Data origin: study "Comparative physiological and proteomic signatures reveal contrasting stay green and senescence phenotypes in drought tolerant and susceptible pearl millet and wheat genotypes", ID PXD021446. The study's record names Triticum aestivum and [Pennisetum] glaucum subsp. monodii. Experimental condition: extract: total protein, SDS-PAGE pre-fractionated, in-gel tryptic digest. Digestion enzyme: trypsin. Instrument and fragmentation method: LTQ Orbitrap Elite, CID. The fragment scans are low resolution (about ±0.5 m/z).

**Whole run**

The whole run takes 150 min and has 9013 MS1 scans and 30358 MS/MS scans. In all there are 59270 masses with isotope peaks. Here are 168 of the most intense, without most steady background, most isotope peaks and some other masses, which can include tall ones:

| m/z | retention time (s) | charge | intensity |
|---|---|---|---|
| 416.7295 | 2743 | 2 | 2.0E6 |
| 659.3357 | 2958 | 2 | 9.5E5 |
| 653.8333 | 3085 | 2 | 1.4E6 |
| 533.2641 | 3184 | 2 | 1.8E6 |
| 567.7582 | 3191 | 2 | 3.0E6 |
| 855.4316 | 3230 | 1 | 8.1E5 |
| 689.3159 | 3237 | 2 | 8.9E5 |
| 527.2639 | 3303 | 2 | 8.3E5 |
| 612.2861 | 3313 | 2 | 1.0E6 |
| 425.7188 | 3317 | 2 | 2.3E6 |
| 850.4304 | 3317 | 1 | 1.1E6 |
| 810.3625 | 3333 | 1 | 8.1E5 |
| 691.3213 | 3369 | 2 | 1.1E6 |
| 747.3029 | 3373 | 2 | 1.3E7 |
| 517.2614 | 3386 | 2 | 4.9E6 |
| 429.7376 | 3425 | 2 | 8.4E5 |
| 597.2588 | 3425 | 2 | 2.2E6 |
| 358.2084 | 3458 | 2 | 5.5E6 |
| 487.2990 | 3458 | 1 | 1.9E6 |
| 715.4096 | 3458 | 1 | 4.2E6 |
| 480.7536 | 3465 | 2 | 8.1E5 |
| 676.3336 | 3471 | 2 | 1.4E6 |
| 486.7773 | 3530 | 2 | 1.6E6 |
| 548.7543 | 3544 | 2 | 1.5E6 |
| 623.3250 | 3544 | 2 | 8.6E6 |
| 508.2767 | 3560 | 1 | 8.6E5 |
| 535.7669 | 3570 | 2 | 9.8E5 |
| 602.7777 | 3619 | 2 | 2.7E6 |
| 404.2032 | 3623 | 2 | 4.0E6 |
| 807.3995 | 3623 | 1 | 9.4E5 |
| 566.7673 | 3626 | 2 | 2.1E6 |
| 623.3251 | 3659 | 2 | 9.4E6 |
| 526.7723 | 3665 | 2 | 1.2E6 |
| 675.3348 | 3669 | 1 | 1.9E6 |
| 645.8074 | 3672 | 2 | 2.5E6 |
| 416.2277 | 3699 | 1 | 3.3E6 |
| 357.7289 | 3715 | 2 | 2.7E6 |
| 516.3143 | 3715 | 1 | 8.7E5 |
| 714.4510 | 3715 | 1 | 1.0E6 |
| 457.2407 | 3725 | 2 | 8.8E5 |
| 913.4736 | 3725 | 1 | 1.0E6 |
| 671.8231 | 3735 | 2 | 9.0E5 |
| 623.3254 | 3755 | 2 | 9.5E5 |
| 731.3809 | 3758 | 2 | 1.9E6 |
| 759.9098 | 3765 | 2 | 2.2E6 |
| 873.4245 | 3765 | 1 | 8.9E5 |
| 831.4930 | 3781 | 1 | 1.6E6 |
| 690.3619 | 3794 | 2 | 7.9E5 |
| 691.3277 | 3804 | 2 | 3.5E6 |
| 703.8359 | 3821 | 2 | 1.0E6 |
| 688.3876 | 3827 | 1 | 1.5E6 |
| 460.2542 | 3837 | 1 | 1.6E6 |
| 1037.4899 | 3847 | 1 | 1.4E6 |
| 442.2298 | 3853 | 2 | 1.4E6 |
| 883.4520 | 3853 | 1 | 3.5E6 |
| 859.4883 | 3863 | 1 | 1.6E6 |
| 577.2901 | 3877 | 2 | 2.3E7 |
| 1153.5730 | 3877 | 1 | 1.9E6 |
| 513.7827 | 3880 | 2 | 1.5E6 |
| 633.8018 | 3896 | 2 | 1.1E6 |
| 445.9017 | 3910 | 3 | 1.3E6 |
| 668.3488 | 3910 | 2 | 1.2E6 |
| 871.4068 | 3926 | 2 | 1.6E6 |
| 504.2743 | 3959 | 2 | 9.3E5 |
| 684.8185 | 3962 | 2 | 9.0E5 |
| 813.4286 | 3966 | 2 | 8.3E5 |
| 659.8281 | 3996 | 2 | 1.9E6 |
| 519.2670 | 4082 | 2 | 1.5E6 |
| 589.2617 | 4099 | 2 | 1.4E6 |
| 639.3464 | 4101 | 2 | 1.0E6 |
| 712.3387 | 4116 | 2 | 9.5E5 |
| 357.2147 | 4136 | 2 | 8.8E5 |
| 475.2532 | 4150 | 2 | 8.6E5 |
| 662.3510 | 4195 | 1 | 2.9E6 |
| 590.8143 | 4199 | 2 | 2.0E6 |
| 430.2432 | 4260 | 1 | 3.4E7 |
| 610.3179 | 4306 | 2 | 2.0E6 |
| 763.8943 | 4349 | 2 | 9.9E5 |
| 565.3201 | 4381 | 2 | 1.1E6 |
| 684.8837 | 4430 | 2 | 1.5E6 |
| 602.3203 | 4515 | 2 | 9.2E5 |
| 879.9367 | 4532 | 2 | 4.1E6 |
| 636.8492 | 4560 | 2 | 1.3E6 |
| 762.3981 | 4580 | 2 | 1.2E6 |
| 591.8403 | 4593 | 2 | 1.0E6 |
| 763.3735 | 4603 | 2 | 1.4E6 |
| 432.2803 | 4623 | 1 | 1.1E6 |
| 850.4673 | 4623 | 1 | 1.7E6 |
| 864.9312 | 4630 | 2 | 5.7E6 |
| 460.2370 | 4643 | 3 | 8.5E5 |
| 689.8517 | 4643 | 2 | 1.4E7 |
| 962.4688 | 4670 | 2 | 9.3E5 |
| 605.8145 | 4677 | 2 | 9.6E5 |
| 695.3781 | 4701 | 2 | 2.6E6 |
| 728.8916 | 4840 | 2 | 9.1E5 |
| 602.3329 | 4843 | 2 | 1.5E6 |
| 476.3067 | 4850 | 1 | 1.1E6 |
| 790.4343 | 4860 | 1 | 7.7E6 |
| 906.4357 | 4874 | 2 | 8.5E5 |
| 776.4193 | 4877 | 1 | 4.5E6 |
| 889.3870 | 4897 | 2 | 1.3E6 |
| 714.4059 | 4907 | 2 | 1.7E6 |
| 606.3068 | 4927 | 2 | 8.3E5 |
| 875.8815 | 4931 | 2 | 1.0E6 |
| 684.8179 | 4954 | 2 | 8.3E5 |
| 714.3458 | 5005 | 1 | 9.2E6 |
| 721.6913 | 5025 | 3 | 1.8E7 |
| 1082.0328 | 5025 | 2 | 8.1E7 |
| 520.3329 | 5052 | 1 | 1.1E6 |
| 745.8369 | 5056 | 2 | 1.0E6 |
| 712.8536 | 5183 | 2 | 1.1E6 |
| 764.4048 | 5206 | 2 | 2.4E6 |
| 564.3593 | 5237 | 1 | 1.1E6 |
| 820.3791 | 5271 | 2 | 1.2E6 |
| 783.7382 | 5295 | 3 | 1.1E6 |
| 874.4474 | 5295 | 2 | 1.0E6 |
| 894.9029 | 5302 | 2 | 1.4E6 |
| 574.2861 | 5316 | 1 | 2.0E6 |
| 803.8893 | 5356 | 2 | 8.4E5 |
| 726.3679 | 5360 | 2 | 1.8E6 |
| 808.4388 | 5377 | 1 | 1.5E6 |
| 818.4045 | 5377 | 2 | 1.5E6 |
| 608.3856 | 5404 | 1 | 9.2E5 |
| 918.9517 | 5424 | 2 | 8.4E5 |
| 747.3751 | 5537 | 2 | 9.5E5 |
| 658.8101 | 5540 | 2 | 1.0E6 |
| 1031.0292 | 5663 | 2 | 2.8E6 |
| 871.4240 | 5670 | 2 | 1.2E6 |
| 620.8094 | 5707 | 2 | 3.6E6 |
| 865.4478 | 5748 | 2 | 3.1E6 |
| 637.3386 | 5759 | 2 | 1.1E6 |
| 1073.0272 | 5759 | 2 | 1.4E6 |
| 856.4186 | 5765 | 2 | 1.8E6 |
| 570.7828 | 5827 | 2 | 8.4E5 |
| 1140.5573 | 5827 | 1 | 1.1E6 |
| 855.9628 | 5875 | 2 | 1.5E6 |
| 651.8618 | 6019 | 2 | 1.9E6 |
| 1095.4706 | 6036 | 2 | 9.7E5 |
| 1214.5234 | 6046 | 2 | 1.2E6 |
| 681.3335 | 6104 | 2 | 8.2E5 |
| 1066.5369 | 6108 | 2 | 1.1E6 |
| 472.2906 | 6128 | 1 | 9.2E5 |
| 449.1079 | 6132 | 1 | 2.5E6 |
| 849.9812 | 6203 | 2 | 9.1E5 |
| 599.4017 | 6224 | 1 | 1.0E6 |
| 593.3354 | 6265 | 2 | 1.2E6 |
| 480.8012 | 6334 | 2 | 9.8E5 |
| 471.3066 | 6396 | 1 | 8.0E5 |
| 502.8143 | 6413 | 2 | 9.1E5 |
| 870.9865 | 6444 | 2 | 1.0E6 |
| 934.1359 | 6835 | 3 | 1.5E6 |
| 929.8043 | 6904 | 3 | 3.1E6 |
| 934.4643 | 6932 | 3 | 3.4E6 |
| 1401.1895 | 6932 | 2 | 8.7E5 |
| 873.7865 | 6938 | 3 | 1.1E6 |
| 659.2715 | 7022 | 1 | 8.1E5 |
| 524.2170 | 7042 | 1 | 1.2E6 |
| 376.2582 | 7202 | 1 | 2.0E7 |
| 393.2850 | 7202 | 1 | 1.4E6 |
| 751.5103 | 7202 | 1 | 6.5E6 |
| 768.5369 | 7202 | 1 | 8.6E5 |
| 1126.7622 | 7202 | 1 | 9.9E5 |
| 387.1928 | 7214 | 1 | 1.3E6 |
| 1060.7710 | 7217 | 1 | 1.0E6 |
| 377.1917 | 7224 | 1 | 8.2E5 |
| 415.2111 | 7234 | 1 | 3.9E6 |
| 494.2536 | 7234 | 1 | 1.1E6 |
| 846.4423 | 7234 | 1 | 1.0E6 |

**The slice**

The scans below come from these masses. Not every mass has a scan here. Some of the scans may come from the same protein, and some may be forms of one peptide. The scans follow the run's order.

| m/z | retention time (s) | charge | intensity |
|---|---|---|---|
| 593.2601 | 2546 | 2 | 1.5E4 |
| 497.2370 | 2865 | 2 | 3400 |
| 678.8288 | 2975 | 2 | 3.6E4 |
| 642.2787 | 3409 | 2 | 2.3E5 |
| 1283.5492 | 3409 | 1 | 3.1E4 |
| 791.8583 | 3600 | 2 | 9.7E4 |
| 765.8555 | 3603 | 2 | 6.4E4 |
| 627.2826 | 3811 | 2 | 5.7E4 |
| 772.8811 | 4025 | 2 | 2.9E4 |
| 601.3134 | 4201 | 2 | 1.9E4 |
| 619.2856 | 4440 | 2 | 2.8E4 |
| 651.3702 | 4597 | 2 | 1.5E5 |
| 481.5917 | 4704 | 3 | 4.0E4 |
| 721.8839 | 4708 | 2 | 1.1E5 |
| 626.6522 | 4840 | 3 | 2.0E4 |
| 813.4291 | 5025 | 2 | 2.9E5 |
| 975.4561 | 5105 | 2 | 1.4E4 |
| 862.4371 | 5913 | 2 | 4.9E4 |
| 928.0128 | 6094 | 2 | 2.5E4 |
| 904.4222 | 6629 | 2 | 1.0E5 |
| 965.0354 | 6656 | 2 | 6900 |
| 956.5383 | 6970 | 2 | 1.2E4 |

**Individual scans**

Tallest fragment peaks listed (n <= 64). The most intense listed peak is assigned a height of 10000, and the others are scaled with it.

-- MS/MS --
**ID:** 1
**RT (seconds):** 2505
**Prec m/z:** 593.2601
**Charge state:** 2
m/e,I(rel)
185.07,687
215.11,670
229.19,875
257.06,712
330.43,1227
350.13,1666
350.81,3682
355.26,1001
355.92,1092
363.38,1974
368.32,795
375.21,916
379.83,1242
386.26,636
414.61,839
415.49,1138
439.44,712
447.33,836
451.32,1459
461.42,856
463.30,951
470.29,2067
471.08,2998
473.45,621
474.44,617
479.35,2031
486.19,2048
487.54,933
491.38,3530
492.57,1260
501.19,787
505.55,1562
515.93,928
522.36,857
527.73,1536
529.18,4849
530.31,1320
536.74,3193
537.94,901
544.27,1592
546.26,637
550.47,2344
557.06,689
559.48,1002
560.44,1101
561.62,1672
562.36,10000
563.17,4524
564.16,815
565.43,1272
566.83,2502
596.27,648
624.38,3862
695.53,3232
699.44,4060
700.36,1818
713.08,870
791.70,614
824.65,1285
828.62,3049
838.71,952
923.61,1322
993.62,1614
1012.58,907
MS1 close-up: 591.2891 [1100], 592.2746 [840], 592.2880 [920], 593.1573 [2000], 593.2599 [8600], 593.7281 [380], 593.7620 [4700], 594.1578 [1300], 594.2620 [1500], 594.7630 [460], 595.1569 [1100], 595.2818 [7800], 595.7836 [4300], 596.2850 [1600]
Assigned peaks: 363.38 -> y3+; 491.38 -> y4+; 562.36 -> y5+; 699.44 -> y6+; 828.62 -> y7+; 479.35 -> y8++; 536.74 -> y9++; 229.19 -> b2+; 487.54 -> b4+; 624.38 -> b5+; 695.53 -> b6+; 473.45 -> y4-H2O+; 993.62 -> b9-H2O+; 330.43 -> a3+; 596.27 -> a5+; 492.57 -> y4+ M+1; 563.17 -> y5+ M+1; 700.36 -> y6+ M+1
Best hit: [+42.0106]-ADEEHAQTSR - very strong
From: RanBD1 domain-containing protein (CFC21_104627, A0A9R1MAT5, Triticum aestivum)

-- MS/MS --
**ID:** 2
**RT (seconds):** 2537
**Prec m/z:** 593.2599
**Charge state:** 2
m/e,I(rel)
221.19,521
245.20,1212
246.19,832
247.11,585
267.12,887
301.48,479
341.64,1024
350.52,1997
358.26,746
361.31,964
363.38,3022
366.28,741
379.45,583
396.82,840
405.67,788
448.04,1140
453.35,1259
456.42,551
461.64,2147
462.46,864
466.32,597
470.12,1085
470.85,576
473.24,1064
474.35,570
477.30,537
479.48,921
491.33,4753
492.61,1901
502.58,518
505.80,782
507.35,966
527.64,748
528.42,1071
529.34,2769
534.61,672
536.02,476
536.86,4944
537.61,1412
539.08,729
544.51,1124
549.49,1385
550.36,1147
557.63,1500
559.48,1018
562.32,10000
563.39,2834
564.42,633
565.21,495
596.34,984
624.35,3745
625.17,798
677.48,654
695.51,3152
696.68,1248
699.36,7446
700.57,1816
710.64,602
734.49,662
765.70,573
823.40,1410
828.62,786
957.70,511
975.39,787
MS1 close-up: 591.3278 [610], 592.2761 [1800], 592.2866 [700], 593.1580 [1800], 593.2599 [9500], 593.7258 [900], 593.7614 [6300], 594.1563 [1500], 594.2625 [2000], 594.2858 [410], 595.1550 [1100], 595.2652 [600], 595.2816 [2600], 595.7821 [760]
The same precursor as scan 1. Recurring here: that scan's b5+, b6+, y3+, y4+, y5+, y6+, y8++ and y9++.
Assigned peaks: 363.38 -> y3+; 491.33 -> y4+; 562.32 -> y5+; 699.36 -> y6+; 350.52 -> y6++; 479.48 -> y8++; 536.86 -> y9++; 358.26 -> b3+; 624.35 -> b5+; 695.51 -> b6+; 823.40 -> b7+; 245.20 -> y2-NH3+; 473.24 -> y4-H2O+; 596.34 -> a5+; 563.39 -> y5+ M+1; 625.17 -> b5+ M+1; 696.68 -> b6+ M+1
Best hit: [+42.0106]-ADEEHAQTSR - very strong
From: RanBD1 domain-containing protein (CFC21_104627, A0A9R1MAT5, Triticum aestivum)

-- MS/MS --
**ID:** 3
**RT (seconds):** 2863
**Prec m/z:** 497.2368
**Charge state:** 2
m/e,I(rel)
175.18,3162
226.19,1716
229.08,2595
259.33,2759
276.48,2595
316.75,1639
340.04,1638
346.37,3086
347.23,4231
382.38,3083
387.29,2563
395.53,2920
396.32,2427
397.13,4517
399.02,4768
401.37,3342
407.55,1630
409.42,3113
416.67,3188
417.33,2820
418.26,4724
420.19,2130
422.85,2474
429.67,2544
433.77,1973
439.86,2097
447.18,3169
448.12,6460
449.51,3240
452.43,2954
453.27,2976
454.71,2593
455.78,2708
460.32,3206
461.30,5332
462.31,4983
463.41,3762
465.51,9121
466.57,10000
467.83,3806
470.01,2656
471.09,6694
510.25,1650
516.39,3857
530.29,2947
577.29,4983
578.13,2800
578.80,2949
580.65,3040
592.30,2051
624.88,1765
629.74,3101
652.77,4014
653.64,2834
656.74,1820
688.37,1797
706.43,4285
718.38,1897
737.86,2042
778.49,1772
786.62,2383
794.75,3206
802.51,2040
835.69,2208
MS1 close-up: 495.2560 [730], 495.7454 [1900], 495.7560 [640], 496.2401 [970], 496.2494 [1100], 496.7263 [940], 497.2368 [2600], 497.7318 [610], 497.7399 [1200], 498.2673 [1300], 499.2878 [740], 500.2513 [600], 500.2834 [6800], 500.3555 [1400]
Assigned peaks: 175.18 -> y1+; 347.23 -> y3+; 577.29 -> y5+; 706.43 -> y6+; 418.26 -> y7++; 417.33 -> b4+; 516.39 -> b5+; 718.38 -> b7+; 688.37 -> y6-H2O+
Best hit: ASEEVMATR - very strong
From: RanBD1 domain-containing protein (CFC21_104627, A0A9R1MAT5, Triticum aestivum)

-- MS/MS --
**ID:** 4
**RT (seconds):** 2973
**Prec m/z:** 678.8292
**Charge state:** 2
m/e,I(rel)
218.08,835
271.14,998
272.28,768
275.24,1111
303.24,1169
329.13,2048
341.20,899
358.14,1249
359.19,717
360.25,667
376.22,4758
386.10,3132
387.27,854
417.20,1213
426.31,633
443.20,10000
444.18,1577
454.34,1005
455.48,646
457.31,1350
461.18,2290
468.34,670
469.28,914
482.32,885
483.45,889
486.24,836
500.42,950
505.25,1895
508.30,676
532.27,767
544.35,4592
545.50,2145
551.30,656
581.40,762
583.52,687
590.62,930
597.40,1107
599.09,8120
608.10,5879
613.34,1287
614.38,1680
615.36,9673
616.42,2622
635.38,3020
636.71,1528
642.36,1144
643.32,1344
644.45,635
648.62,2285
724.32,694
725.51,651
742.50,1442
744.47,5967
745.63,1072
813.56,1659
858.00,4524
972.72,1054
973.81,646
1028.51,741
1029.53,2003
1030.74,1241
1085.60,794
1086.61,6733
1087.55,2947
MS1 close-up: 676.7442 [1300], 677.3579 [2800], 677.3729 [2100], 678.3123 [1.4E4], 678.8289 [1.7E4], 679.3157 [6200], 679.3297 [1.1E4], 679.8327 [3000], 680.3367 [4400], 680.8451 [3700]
Assigned peaks: 272.28 -> y2+; 329.13 -> y3+; 457.31 -> y4+; 544.35 -> y5+; 615.36 -> y6+; 744.47 -> y7+; 1029.53 -> y10+; 1086.61 -> y11+; 608.10 -> y12++; 643.32 -> y13++; 271.14 -> b3+; 500.42 -> b6+; 613.34 -> b7+; 742.50 -> b8+; 813.56 -> b9+; 1028.51 -> b11+; 1085.60 -> b12+; 597.40 -> y6-H2O+; 482.32 -> b6-H2O+; 724.32 -> b8-H2O+; 545.50 -> y5+ M+1; 616.42 -> y6+ M+1; 745.63 -> y7+ M+1; 1087.55 -> y11+ M+1
Best hit: AAQGGDLEASQGPR - very strong
From: Protein CLP1 homolog (CFC21_092460, A0A9R1LIL1, Triticum aestivum)

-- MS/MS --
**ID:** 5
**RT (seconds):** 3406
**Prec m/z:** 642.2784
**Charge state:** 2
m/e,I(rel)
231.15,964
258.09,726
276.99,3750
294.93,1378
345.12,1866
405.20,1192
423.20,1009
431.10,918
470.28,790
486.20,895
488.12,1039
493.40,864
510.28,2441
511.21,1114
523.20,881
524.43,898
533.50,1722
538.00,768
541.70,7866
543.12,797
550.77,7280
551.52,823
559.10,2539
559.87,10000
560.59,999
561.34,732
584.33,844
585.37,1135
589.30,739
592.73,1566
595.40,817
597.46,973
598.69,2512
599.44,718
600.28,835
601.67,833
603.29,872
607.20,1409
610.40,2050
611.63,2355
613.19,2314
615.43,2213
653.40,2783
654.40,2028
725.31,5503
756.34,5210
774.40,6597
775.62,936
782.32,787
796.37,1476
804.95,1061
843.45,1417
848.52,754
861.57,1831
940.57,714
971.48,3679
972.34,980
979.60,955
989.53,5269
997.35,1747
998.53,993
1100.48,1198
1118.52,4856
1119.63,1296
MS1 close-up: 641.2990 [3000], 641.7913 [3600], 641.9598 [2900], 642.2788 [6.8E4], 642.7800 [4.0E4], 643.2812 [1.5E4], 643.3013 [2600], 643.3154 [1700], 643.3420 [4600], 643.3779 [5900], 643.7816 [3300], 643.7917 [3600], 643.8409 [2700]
Assigned peaks: 423.20 -> y3+; 510.28 -> y4+; 725.31 -> y6+; 796.37 -> y7+; 940.57 -> y9+; 997.35 -> y10+; 488.12 -> b7+; 774.40 -> b10+; 989.53 -> b12+; 1118.52 -> b13+; 405.20 -> y3-H2O+; 470.28 -> b7-H2O+; 756.34 -> b10-H2O+; 843.45 -> b11-H2O+; 971.48 -> b12-H2O+; 1100.48 -> b13-H2O+; 511.21 -> y4+ M+1; 972.34 -> b12-H2O+ M+1; 998.53 -> y10+ M+1; 1119.63 -> b13+ M+1
Best hit: GAGTGGSASQSQEF - very strong
From: Histone H2A (LOC123139946, A0A341X4K4, Triticum aestivum)

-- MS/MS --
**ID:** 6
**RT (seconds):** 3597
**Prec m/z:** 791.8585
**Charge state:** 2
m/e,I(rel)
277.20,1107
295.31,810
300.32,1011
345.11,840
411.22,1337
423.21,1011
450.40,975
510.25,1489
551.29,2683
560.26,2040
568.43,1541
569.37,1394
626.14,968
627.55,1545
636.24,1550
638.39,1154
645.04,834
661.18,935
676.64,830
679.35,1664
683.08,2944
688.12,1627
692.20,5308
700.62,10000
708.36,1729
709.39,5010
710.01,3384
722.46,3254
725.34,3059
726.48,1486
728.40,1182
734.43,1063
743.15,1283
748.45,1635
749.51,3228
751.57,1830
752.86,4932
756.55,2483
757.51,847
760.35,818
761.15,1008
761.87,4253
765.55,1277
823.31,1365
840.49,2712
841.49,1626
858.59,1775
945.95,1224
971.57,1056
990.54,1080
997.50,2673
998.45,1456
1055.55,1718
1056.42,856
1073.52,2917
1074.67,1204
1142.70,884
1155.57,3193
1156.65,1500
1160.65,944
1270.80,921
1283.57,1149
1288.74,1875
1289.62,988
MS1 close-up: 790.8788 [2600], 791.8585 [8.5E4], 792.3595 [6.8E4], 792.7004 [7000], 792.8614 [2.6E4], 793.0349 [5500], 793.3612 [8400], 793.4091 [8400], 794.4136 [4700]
Compared with scan 5, this peptide measures about 299.16 Da heavier. Shared peaks include that scan's y3+, y4+, y6+ and y10+. Shifted by that mass: that scan's b10+ to 1073.52 (b13+ here), b12+ to 1288.74 (b15+ here).
Assigned peaks: 295.31 -> y2+; 423.21 -> y3+; 510.25 -> y4+; 638.39 -> y5+; 725.34 -> y6+; 997.50 -> y10+; 1155.57 -> y12+; 1283.57 -> y14+; 756.55 -> y16++; 300.32 -> b3+; 858.59 -> b11+; 1073.52 -> b13+; 1160.65 -> b14+; 1288.74 -> b15+; 645.04 -> b15++; 709.39 -> b16++; 277.20 -> y2-H2O+; 708.36 -> y6-NH3+; 411.22 -> b5-NH3+; 568.43 -> b7-H2O+; 840.49 -> b11-H2O+; 1055.55 -> b13-H2O+; 726.48 -> y6+ M+1; 998.45 -> y10+ M+1; 1056.42 -> b13-H2O+ M+1; 1074.67 -> b13+ M+1; 1156.65 -> y12+ M+1; 1289.62 -> b15+ M+1
Best hit: AGK[+43.0058]GAGTGGSASQSQEF - strong
From: Histone H2A (LOC123139946, A0A341X4K4, Triticum aestivum)

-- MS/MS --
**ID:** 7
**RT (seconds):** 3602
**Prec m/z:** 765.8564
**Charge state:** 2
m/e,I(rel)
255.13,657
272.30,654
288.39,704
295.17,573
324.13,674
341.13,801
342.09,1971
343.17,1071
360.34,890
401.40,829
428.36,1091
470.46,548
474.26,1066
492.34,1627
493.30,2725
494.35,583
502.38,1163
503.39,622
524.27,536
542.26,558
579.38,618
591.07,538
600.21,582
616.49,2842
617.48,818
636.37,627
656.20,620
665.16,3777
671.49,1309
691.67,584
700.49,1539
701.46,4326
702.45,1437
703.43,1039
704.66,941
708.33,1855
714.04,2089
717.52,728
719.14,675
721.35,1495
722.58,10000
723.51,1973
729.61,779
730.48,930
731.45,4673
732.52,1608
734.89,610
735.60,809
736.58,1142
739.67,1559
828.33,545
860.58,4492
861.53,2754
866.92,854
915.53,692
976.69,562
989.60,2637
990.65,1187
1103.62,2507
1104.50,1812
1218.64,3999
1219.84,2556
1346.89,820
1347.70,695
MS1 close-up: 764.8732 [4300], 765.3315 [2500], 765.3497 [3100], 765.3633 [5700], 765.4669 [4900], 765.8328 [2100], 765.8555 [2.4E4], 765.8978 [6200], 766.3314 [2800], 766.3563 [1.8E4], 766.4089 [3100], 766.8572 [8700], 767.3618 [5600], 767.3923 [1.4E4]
Assigned peaks: 288.39 -> y2+; 401.40 -> y3+; 502.38 -> y4+; 616.49 -> y5+; 731.45 -> y6+; 860.58 -> y7+; 989.60 -> y8+; 1103.62 -> y9+; 1218.64 -> y10+; 722.58 -> y12++; 428.36 -> b4+; 542.26 -> b5+; 671.49 -> b6+; 915.53 -> b8+; 665.16 -> y11-H2O++; 295.17 -> b3-H2O+; 524.27 -> b5-H2O+; 617.48 -> y5+ M+1; 732.52 -> y6+ M+1; 861.53 -> y7+ M+1; 990.65 -> y8+ M+1; 1104.50 -> y9+ M+1; 1219.84 -> y10+ M+1
Best hit: SPQDNEEDNTIIR - very strong
From: Uncharacterized protein (LOC123140780, A0A3B6QBZ0, Triticum aestivum)

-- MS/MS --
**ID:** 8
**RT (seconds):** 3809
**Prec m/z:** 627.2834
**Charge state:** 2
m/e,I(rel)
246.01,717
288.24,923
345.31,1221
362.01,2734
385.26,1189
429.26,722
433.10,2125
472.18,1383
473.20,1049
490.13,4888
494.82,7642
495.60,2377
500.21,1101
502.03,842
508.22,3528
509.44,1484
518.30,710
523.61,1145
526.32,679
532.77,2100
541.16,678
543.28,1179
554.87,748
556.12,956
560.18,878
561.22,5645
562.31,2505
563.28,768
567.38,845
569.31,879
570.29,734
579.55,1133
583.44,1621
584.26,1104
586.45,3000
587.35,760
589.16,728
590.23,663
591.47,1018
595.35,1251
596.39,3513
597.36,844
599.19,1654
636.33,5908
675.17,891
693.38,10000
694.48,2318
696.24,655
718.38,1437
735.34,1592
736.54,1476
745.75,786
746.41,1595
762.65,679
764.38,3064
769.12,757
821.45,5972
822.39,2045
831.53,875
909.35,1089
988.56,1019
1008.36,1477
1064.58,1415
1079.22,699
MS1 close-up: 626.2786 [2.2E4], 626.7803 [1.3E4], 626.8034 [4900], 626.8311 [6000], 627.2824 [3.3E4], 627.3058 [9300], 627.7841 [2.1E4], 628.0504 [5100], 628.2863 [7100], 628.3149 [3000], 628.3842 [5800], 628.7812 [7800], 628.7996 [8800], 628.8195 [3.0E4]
Assigned peaks: 246.01 -> y2+; 345.31 -> y3+; 508.22 -> y4+; 636.33 -> y6+; 693.38 -> y7+; 764.38 -> y8+; 821.45 -> y9+; 1064.58 -> y12+; 532.77 -> y12++; 362.01 -> b3+; 433.10 -> b4+; 490.13 -> b5+; 561.22 -> b6+; 675.17 -> b8+; 909.35 -> b10+; 1008.36 -> b11+; 472.18 -> b5-H2O+; 746.41 -> y8-H2O+ or b9+; 694.48 -> y7+ M+1; 822.39 -> y9+ M+1
Best hit: [+42.0106]-M[+15.9949]DGAGAGGAYVAR - very strong
From: PHD finger protein ALFIN-LIKE (LOC123071781, A0A9R1FNP5, Triticum aestivum)

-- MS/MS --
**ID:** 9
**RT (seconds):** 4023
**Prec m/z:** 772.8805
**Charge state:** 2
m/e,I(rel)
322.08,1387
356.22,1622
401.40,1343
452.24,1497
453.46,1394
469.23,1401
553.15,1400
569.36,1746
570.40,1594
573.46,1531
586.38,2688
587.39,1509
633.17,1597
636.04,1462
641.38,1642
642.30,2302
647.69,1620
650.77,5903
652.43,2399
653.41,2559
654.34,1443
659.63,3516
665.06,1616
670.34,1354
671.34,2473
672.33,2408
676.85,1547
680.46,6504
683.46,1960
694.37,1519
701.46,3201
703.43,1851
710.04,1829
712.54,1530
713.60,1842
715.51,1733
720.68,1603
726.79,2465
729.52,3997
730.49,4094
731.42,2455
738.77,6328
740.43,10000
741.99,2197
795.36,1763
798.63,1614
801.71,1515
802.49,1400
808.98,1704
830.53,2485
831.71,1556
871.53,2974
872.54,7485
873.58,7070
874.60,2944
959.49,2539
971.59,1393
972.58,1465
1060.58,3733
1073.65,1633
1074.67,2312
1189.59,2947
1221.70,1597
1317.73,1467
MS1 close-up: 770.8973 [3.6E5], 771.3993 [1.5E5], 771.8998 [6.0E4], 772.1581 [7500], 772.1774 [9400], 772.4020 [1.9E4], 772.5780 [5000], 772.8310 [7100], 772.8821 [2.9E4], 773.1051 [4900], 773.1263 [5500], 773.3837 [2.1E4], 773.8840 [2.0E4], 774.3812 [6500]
Assigned peaks: 401.40 -> y3+; 701.46 -> y6+; 830.53 -> y7+; 1060.58 -> y9+; 1189.59 -> y10+; 1317.73 -> y11+; 659.63 -> y11++; 356.22 -> b3+; 715.51 -> b6+; 683.46 -> y6-H2O+; 569.36 -> b5-NH3+ or y5-NH3+; 586.38 -> b5+ or y5+; 959.49 -> y8+ or b8+; 831.71 -> y7+ M+1
Best hit: NLQETEEDNAIIR - very strong
From: a variant or close relative of Uncharacterized protein (LOC123140780, A0A3B6QBZ0, Triticum aestivum)

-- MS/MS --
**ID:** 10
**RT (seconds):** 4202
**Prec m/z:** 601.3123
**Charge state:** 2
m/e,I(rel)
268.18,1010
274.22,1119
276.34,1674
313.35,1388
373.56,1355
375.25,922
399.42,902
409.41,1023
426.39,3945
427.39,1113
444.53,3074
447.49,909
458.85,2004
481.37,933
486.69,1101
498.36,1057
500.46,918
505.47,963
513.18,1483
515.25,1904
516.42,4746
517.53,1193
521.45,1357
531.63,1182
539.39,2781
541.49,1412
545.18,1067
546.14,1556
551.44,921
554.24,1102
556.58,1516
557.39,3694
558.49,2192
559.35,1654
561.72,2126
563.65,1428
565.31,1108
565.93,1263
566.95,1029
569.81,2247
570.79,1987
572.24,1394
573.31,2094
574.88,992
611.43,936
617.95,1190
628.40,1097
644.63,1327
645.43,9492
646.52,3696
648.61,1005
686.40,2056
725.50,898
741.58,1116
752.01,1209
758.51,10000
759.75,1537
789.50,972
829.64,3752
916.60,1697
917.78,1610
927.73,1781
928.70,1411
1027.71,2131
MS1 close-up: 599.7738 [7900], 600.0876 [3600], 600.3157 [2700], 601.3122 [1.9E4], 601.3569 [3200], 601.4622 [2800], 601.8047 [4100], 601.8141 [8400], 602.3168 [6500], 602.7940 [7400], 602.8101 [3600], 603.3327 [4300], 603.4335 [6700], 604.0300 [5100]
Assigned peaks: 274.22 -> y2+; 516.42 -> y4+; 645.43 -> y5+; 758.51 -> y6+; 829.64 -> y7+; 916.60 -> y8+; 458.85 -> y8++; 557.39 -> b6+; 686.40 -> b7+; 498.36 -> y4-H2O+; 628.40 -> y5-NH3+; 268.18 -> b3-H2O+; 426.39 -> b5-H2O+; 539.39 -> b6-H2O+; 427.39 -> b5-H2O+ M+1; 517.53 -> y4+ M+1; 646.52 -> y5+ M+1
Best hit: GDLSAIENQVR - very strong
From: RING-type E3 ubiquitin transferase (A0A6G8MYT7, Triticum aestivum)

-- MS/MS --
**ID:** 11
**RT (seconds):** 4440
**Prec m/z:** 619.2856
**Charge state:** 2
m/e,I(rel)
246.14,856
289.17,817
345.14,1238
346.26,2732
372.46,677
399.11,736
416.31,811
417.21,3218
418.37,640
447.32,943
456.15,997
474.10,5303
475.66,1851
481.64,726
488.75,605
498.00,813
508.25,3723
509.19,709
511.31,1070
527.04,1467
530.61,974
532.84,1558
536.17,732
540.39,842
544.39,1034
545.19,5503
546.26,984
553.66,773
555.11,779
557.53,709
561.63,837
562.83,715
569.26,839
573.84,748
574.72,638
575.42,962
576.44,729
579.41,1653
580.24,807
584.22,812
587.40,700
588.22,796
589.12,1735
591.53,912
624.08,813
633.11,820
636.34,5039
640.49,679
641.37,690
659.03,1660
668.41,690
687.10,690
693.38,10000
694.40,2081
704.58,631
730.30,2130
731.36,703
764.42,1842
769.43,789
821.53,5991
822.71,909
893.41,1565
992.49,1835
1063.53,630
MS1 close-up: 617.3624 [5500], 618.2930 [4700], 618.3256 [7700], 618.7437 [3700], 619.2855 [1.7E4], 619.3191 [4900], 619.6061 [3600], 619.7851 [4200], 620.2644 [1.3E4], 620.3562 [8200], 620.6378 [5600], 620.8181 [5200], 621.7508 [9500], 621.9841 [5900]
Relative to scan 8, the neutral mass is about 16.00 Da lighter. The peaks in common include scan 8's y2+, y3+, y4+, y6+, y7+, y8+, y9+ and y12++. Moved by the same mass: that scan's b3+ to 346.26, b4+ to 417.21, b5+ to 474.10, b6+ to 545.19, b10+ to 893.41.
Assigned peaks: 246.14 -> y2+; 345.14 -> y3+; 508.25 -> y4+; 579.41 -> y5+; 636.34 -> y6+; 693.38 -> y7+; 764.42 -> y8+; 821.53 -> y9+; 532.84 -> y12++; 289.17 -> b2+; 346.26 -> b3+; 417.21 -> b4+; 474.10 -> b5+; 545.19 -> b6+; 730.30 -> b9+; 893.41 -> b10+; 992.49 -> b11+; 1063.53 -> b12+; 399.11 -> b4-H2O+; 456.15 -> b5-H2O+; 584.22 -> b7-H2O+; 641.37 -> b8-H2O+; 418.37 -> b4+ M+1; 509.19 -> y4+ M+1; 546.26 -> b6+ M+1; 580.24 -> y5+ M+1; 694.40 -> y7+ M+1; 731.36 -> b9+ M+1; 822.71 -> y9+ M+1
Best hit: [+42.0106]-MDGAGAGGAYVAR - very strong
From: PHD finger protein ALFIN-LIKE (LOC123071781, A0A9R1FNP5, Triticum aestivum)

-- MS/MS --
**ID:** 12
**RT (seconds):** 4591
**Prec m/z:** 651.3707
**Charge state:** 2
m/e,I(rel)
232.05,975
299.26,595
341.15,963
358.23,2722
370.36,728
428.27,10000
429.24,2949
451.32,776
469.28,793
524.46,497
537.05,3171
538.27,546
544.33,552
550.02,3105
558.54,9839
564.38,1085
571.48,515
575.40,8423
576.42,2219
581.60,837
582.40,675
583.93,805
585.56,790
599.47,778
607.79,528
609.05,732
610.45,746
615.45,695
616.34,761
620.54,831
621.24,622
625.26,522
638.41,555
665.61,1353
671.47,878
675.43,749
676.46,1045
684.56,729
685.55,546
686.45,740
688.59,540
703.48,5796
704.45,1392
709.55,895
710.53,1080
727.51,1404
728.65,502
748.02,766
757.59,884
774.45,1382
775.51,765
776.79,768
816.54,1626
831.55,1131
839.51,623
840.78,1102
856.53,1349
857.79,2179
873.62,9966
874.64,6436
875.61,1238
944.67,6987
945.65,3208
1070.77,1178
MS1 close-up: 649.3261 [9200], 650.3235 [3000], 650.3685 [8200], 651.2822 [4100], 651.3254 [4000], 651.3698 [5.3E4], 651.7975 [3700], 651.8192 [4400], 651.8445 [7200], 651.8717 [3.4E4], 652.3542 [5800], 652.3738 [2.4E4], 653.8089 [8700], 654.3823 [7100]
Assigned peaks: 232.05 -> y2+; 428.27 -> y4+; 575.40 -> y5+; 703.48 -> y6+; 816.54 -> y7+; 873.62 -> y8+; 944.67 -> y9+; 558.54 -> y10++; 358.23 -> b3+; 599.47 -> b6+; 727.51 -> b7+; 1070.77 -> b10+; 564.38 -> b11++; 686.45 -> y6-NH3+; 341.15 -> b3-NH3+; 469.28 -> b5-NH3+; 709.55 -> b7-H2O+; 710.53 -> b7-NH3+; 571.48 -> a6+; 856.53 -> b8-H2O+ or y8-NH3+; 576.42 -> y5+ M+1; 704.45 -> y6+ M+1; 728.65 -> b7+ M+1; 945.65 -> y9+ M+1
Best hit: SVK[+43.0058]AGLQFPVGR - strong
From: Histone H2A (LOC123139946, A0A341X4K4, Triticum aestivum) (or a close relative)

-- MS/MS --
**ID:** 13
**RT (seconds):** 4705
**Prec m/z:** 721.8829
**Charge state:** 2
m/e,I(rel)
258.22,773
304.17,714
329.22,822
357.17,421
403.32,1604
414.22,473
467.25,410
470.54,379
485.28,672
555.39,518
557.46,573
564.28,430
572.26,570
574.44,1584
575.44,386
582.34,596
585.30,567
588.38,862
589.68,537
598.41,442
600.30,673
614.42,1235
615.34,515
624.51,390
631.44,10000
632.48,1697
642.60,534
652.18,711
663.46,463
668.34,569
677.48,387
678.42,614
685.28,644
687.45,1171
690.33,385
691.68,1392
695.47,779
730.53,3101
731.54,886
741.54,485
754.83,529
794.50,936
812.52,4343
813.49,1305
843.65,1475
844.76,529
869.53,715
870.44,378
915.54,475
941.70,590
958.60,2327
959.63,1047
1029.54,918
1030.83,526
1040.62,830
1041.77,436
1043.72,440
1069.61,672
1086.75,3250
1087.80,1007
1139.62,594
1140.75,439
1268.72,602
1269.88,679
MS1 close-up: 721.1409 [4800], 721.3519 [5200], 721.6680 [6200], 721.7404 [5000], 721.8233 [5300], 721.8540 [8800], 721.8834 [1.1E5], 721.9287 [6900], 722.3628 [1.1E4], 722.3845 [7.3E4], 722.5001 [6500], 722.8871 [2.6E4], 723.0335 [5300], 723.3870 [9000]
Assigned peaks: 304.17 -> y2+; 403.32 -> y3+; 574.44 -> y4+; 631.44 -> y5+; 730.53 -> y6+; 843.65 -> y7+; 958.60 -> y8+; 1029.54 -> y9+; 1086.75 -> y10+; 258.22 -> b3+; 357.17 -> b4+; 414.22 -> b5+; 485.28 -> b6+; 600.30 -> b7+; 812.52 -> b9+; 869.53 -> b10+; 1040.62 -> b11+; 1139.62 -> b12+; 1268.72 -> b13+; 557.46 -> y4-NH3+; 614.42 -> y5-NH3+; 1069.61 -> y10-NH3+; 467.25 -> b6-H2O+; 582.34 -> b7-H2O+; 695.47 -> b8-H2O+; 794.50 -> b9-H2O+; 329.22 -> a4+; 575.44 -> y4+ M+1; 615.34 -> y5-NH3+ M+1; 632.48 -> y5+ M+1; 731.54 -> y6+ M+1; 813.49 -> b9+ M+1; 844.76 -> y7+ M+1; 870.44 -> b10+ M+1; 959.63 -> y8+ M+1; 1041.77 -> b11+ M+1; 1087.80 -> y10+ M+1; 1140.75 -> b12+ M+1
Best hit: AADVGADLVGK[+43.0058]VER - strong
From: H(+)-exporting diphosphatase (LOC123159822, A0A3B6SP42, Triticum aestivum)

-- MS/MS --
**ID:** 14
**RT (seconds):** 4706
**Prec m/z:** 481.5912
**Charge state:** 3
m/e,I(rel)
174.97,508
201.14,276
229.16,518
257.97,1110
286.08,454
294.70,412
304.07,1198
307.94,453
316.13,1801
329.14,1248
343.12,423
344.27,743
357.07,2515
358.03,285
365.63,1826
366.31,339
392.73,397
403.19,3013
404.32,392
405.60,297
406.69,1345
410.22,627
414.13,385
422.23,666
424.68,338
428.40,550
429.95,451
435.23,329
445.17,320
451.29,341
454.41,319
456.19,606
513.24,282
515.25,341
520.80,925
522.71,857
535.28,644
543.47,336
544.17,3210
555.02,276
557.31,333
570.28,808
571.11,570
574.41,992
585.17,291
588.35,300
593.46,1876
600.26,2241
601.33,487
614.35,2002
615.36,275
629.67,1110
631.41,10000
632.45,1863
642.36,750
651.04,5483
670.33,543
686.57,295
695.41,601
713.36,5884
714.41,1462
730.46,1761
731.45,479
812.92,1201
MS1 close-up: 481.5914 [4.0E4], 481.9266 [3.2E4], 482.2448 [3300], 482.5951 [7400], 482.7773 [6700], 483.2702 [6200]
The same neutral mass as scan 13, at another charge and at about the same time. Recurring here: that scan's b3+, b5+, b7+, y2+, y3+, y4+, y5+ and y6+.
Assigned peaks: 174.97 -> y1+; 304.07 -> y2+; 403.19 -> y3+; 574.41 -> y4+; 631.41 -> y5+; 316.13 -> y5++; 730.46 -> y6+; 365.63 -> y6++; 422.23 -> y7++; 515.25 -> y9++; 544.17 -> y10++; 593.46 -> y11++; 651.04 -> y12++; 686.57 -> y13++; 257.97 -> b3+; 414.13 -> b5+; 600.26 -> b7+; 713.36 -> b8+; 406.69 -> b9++; 520.80 -> b11++; 570.28 -> b12++; 614.35 -> y5-NH3+; 329.14 -> a4+; 404.32 -> y3+ M+1; 601.33 -> b7+ M+1; 615.36 -> y5-NH3+ M+1; 632.45 -> y5+ M+1; 714.41 -> b8+ M+1; 731.45 -> y6+ M+1
Best hit: AADVGADLVGK[+43.0058]VER - strong
From: H(+)-exporting diphosphatase (LOC123159822, A0A3B6SP42, Triticum aestivum)

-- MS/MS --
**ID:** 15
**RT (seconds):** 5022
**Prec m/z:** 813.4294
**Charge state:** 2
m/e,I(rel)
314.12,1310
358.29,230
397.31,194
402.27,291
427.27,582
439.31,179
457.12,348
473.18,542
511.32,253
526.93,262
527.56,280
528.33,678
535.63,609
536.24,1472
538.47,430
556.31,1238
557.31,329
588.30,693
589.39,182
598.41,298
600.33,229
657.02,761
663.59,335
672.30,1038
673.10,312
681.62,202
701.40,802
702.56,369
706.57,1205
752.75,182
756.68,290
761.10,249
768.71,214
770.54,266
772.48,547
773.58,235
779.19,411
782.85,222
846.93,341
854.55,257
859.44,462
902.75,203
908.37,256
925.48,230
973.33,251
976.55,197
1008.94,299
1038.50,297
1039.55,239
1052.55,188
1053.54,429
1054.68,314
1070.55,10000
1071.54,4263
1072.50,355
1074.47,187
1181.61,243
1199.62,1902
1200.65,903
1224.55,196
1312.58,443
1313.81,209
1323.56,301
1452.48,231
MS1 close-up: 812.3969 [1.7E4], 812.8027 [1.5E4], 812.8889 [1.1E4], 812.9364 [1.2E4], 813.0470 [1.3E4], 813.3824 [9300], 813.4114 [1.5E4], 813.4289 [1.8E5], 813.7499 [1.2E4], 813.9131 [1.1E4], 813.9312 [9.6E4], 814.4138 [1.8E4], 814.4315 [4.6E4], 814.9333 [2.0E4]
Assigned peaks: 402.27 -> y3+; 473.18 -> y4+; 588.30 -> y5+; 701.40 -> y6+; 772.48 -> y7+; 859.44 -> y8+; 1070.55 -> y10+; 536.24 -> y10++; 1199.62 -> y11+; 600.33 -> y11++; 1312.58 -> y12+; 657.02 -> y12++; 706.57 -> y13++; 314.12 -> b3+; 427.27 -> b4+; 556.31 -> b5+; 854.55 -> b8+; 925.48 -> b9+; 1038.50 -> b10+; 1224.55 -> b12+; 1323.56 -> b13+; 1052.55 -> y10-H2O+; 1053.54 -> y10-NH3+; 1181.61 -> y11-H2O+; 908.37 -> b9-NH3+; 528.33 -> a5+; 557.31 -> b5+ M+1; 589.39 -> y5+ M+1; 702.56 -> y6+ M+1; 773.58 -> y7+ M+1; 1039.55 -> b10+ M+1; 1054.68 -> y10-NH3+ M+1; 1071.54 -> y10+ M+1; 1200.65 -> y11+ M+1
Best hit: DVVLEPNSALDAVQR - very strong
From: Uncharacterized protein (LOC123140780, A0A3B6QBZ0, Triticum aestivum)

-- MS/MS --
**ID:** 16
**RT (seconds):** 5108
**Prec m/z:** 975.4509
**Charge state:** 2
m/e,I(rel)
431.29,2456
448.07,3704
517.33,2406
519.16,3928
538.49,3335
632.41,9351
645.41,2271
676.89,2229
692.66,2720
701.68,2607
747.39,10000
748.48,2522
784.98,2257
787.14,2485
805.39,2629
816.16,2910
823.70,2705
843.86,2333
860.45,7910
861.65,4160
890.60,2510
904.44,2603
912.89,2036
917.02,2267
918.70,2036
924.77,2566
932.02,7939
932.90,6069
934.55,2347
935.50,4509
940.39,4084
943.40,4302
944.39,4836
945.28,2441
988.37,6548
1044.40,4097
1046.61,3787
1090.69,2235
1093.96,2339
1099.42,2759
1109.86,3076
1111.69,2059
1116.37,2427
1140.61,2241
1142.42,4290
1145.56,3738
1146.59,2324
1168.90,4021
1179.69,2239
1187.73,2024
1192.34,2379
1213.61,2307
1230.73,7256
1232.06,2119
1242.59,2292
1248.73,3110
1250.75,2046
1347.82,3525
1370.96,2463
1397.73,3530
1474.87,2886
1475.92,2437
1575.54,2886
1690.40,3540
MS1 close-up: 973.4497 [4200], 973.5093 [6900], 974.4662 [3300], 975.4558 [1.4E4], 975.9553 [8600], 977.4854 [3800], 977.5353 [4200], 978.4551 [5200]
Assigned peaks: 448.07 -> y3+; 519.16 -> y4+; 632.41 -> y5+; 747.39 -> y6+; 860.45 -> y7+; 988.37 -> y9+; 1116.37 -> y10+; 1230.73 -> y11+; 1474.87 -> y13+; 1575.54 -> y14+; 431.29 -> y3-NH3+; 1213.61 -> y11-NH3+; 816.16 -> b8-H2O+; 944.39 -> b9-H2O+; 748.48 -> y6+ M+1; 945.28 -> b9-H2O+ M+1; 1475.92 -> y13+ M+1
Best hit: GM[+15.9949]GLTDENQGAIDLAWSR - strong
From: Dienelactone hydrolase domain-containing protein (LOC123060310, A0A3B6ECI3, Triticum aestivum)

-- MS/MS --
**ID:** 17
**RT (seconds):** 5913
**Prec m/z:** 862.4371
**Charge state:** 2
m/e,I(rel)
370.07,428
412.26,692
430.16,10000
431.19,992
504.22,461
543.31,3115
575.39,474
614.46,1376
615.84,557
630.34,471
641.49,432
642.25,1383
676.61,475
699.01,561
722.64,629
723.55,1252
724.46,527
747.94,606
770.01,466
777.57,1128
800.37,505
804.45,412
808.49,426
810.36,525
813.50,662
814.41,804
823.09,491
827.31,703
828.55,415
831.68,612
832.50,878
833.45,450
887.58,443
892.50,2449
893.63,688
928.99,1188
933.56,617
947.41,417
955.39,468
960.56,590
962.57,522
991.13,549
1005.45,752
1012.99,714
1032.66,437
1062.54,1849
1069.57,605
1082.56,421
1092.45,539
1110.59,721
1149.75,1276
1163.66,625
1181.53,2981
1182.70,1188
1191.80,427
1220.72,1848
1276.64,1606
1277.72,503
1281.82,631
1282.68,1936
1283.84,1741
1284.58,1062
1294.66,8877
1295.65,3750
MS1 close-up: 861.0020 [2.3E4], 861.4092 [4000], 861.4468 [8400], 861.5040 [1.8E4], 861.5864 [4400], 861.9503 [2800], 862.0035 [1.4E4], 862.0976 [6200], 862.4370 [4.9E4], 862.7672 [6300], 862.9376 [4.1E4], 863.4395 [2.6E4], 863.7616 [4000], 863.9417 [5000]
Assigned peaks: 430.16 -> y4+; 543.31 -> y5+; 614.46 -> y6+; 777.57 -> y7+; 892.50 -> y8+; 1005.45 -> y9+; 1062.54 -> y10+; 1149.75 -> y11+; 1220.72 -> y12+; 504.22 -> b5+; 832.50 -> b9+; 947.41 -> b10+; 1110.59 -> b11+; 1181.53 -> b12+; 1294.66 -> b13+; 412.26 -> y4-H2O+; 814.41 -> b9-H2O+; 1092.45 -> b11-H2O+; 1163.66 -> b12-H2O+; 1276.64 -> b13-H2O+; 804.45 -> a9+; 1082.56 -> a11+; 431.19 -> y4+ M+1; 833.45 -> b9+ M+1; 893.63 -> y8+ M+1; 1182.70 -> b12+ M+1; 1277.72 -> b13-H2O+ M+1; 1295.65 -> b13+ M+1
Best hit: DGAFLASGLDYAIPTGR - very strong
From: Peroxidase (LOC123190339, A0A3B5XVG4, Triticum aestivum)

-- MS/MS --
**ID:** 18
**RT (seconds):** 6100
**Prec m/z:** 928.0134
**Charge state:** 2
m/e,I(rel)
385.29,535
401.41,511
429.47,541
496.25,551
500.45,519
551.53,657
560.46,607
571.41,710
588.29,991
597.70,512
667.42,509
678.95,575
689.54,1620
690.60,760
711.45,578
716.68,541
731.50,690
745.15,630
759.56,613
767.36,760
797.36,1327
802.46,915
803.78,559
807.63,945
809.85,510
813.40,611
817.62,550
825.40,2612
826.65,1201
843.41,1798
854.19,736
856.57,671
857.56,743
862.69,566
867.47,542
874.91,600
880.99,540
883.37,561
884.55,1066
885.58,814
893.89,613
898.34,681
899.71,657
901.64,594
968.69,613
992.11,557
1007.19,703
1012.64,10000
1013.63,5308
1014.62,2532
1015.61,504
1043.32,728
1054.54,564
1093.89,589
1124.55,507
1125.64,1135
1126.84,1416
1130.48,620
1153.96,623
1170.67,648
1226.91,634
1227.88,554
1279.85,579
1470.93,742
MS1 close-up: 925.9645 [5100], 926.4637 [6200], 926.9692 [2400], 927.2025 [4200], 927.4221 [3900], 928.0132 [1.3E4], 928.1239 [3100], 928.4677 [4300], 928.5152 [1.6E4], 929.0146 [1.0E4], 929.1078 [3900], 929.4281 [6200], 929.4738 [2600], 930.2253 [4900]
Assigned peaks: 689.54 -> y6+; 802.46 -> y7+; 1012.64 -> y9+; 1125.64 -> y10+; 1470.93 -> y13+; 899.71 -> y16++; 385.29 -> b4+; 500.45 -> b5+; 843.41 -> b8+; 825.40 -> b8-H2O+; 690.60 -> y6+ M+1; 1013.63 -> y9+ M+1
Best hit: GLLTDETLPLLNESALR - very strong
From: SAM domain-containing protein (CAMPLR22A2D_LOCUS2901, A0A9R1ETA3, Triticum aestivum)

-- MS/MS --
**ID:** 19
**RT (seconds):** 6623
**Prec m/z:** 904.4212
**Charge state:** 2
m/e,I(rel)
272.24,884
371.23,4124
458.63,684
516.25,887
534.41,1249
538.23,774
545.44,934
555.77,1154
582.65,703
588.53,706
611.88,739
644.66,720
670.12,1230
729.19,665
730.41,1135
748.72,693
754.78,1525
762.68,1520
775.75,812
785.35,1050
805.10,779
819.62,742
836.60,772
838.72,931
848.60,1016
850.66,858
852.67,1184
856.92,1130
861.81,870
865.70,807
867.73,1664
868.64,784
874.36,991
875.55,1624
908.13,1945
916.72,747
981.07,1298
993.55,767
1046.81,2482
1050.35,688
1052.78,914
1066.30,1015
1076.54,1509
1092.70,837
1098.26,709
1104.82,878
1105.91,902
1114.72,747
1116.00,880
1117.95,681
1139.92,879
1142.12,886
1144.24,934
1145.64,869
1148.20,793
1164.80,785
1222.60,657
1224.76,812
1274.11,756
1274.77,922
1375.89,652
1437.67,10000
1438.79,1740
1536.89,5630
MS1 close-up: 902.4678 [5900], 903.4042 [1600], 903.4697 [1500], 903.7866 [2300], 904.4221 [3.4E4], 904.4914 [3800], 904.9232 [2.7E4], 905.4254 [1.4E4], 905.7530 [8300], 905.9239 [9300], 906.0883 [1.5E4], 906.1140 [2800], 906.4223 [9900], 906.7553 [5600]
Assigned peaks: 272.24 -> y2+; 371.23 -> y3+; 534.41 -> y4+; 762.68 -> y6+; 861.81 -> y7+; 1164.80 -> y10+; 545.44 -> b4+; 644.66 -> b5+; 1046.81 -> b9+; 1274.77 -> b11+; 1437.67 -> b12+; 1536.89 -> b13+; 1375.89 -> y12-NH3+; 1438.79 -> b12+ M+1
Best hit: [+42.0106]-MQNEVGDMVDLYVPR - very strong
From: Small ribosomal subunit protein eS21 (CAMPLR22A2D_LOCUS1006, A0A7H4LCS1, Triticum aestivum)

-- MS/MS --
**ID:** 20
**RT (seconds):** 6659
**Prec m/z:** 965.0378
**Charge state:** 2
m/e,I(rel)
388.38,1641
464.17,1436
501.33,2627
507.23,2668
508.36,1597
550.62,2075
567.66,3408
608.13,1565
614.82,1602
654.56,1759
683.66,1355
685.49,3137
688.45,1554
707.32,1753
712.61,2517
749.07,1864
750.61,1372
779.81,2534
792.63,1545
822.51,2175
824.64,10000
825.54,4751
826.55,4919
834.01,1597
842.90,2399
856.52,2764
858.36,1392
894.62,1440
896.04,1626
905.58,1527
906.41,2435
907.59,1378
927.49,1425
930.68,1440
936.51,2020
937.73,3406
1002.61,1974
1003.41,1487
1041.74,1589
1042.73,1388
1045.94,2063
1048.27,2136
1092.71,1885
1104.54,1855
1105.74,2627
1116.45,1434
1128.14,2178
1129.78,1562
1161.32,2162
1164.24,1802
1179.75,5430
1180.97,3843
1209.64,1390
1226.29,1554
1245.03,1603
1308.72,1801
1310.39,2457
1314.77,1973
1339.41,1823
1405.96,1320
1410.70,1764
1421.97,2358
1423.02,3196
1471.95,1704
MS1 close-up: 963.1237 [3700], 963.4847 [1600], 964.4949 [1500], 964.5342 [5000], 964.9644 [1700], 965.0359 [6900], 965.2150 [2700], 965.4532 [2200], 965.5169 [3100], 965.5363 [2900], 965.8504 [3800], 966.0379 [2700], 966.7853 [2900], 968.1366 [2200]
Assigned peaks: 388.38 -> y3+; 501.33 -> y4+; 824.64 -> y7+; 937.73 -> y8+; 1179.75 -> y10+; 1308.72 -> y11+; 1421.97 -> y12+; 507.23 -> b4+; 1104.54 -> b9+; 1314.77 -> b11+; 1410.70 -> b12-NH3+; 825.54 -> y7+ M+1
Best hit: DM[+15.9949]LMLENQLPLLLLQK via the M+1 peak - weak; else DMLM[+15.9949]LENQLPLLLLQK via the M+1 peak - weak
Same sequence; the site is what is uncertain.
From: Uncharacterized protein (LOC123140780, A0A3B6QBZ0, Triticum aestivum)

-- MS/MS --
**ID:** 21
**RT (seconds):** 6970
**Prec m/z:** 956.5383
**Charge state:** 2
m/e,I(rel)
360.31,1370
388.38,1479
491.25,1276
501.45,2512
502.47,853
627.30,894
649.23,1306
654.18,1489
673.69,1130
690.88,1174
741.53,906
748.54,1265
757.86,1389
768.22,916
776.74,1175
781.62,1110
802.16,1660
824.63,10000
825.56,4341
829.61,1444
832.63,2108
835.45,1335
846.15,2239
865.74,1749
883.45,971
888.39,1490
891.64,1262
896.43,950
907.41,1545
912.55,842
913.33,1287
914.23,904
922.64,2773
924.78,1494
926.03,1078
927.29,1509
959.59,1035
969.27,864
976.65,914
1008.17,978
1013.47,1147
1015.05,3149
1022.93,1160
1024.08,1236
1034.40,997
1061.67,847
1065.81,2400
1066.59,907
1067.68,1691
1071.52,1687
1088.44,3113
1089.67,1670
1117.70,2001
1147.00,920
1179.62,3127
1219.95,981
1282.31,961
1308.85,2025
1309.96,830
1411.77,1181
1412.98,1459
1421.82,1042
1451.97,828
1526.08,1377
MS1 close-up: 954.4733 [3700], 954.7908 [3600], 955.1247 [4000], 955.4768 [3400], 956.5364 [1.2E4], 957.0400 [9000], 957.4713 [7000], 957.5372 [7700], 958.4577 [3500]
Assigned peaks: 388.38 -> y3+; 501.45 -> y4+; 824.63 -> y7+; 1065.81 -> y9+; 1179.62 -> y10+; 1308.85 -> y11+; 1421.82 -> y12+; 360.31 -> b3+; 491.25 -> b4+; 1088.44 -> b9+; 1411.77 -> b12+; 1071.52 -> b9-NH3+; 502.47 -> y4+ M+1; 825.56 -> y7+ M+1; 1309.96 -> y11+ M+1
Best hit: DMLMLENQLPLLLLQK - very strong
From: Uncharacterized protein (LOC123140780, A0A3B6QBZ0, Triticum aestivum)

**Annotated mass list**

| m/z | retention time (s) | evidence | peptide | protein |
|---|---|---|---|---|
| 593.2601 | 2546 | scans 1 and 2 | [+42.0106]-ADEEHAQTSR | RanBD1 domain-containing protein (A0A9R1MAT5) |
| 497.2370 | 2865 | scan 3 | ASEEVMATR | RanBD1 domain-containing protein (A0A9R1MAT5) |
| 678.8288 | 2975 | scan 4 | AAQGGDLEASQGPR | Protein CLP1 homolog (A0A9R1LIL1) |
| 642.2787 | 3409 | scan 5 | GAGTGGSASQSQEF | Histone H2A (A0A341X4K4) |
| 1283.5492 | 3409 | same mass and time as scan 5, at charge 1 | GAGTGGSASQSQEF | Histone H2A (A0A341X4K4) |
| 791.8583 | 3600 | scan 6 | AGK[+43.0058]GAGTGGSASQSQEF | Histone H2A (A0A341X4K4) |
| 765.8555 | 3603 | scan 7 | SPQDNEEDNTIIR | Uncharacterized protein (A0A3B6QBZ0) |
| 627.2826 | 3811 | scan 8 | [+42.0106]-M[+15.9949]DGAGAGGAYVAR | PHD finger protein ALFIN-LIKE (A0A9R1FNP5) |
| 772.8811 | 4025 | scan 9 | NLQETEEDNAIIR | a variant or close relative of Uncharacterized protein (A0A3B6QBZ0) |
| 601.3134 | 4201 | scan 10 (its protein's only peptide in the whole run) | GDLSAIENQVR | RING-type E3 ubiquitin transferase (A0A6G8MYT7) (rests on one peptide) |
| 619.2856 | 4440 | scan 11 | [+42.0106]-MDGAGAGGAYVAR | PHD finger protein ALFIN-LIKE (A0A9R1FNP5) |
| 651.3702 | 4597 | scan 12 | SVK[+43.0058]AGLQFPVGR | Histone H2A (A0A341X4K4) (or a close relative) |
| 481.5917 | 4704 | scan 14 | AADVGADLVGK[+43.0058]VER | H(+)-exporting diphosphatase (A0A3B6SP42) |
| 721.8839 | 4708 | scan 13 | AADVGADLVGK[+43.0058]VER | H(+)-exporting diphosphatase (A0A3B6SP42) |
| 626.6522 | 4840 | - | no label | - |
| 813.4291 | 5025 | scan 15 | DVVLEPNSALDAVQR | Uncharacterized protein (A0A3B6QBZ0) |
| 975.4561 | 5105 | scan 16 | GM[+15.9949]GLTDENQGAIDLAWSR | Dienelactone hydrolase domain-containing protein (A0A3B6ECI3) |
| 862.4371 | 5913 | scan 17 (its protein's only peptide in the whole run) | DGAFLASGLDYAIPTGR | Peroxidase (A0A3B5XVG4) (rests on one peptide) |
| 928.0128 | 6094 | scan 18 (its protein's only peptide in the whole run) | GLLTDETLPLLNESALR | SAM domain-containing protein (A0A9R1ETA3) (rests on one peptide) |
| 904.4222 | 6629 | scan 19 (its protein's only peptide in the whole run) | [+42.0106]-MQNEVGDMVDLYVPR | Small ribosomal subunit protein eS21 (A0A7H4LCS1) (rests on one peptide) |
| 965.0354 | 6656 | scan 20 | DM[+15.9949]LMLENQLPLLLLQK via the M+1 peak (site uncertain) | Uncharacterized protein (A0A3B6QBZ0) |
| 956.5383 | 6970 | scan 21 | DMLMLENQLPLLLLQK | Uncharacterized protein (A0A3B6QBZ0) |

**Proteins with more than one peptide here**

- Scans 1, 2 and 3: 2 peptides of RanBD1 domain-containing protein (CFC21_104627, A0A9R1MAT5, Triticum aestivum). These scans cover residues 2-11 and 41-49 of its 496 residues.
- Scans 5, 6 and 12: 3 peptides of Histone H2A (LOC123139946, A0A341X4K4, Triticum aestivum). These scans cover residues 22-33 and 124-140 of its 140 residues. 1 of the peptides could also come from a close relative.
- Scans 7, 9, 15, 20 and 21: 4 peptides of Uncharacterized protein (LOC123140780, A0A3B6QBZ0, Triticum aestivum) or of its close relatives.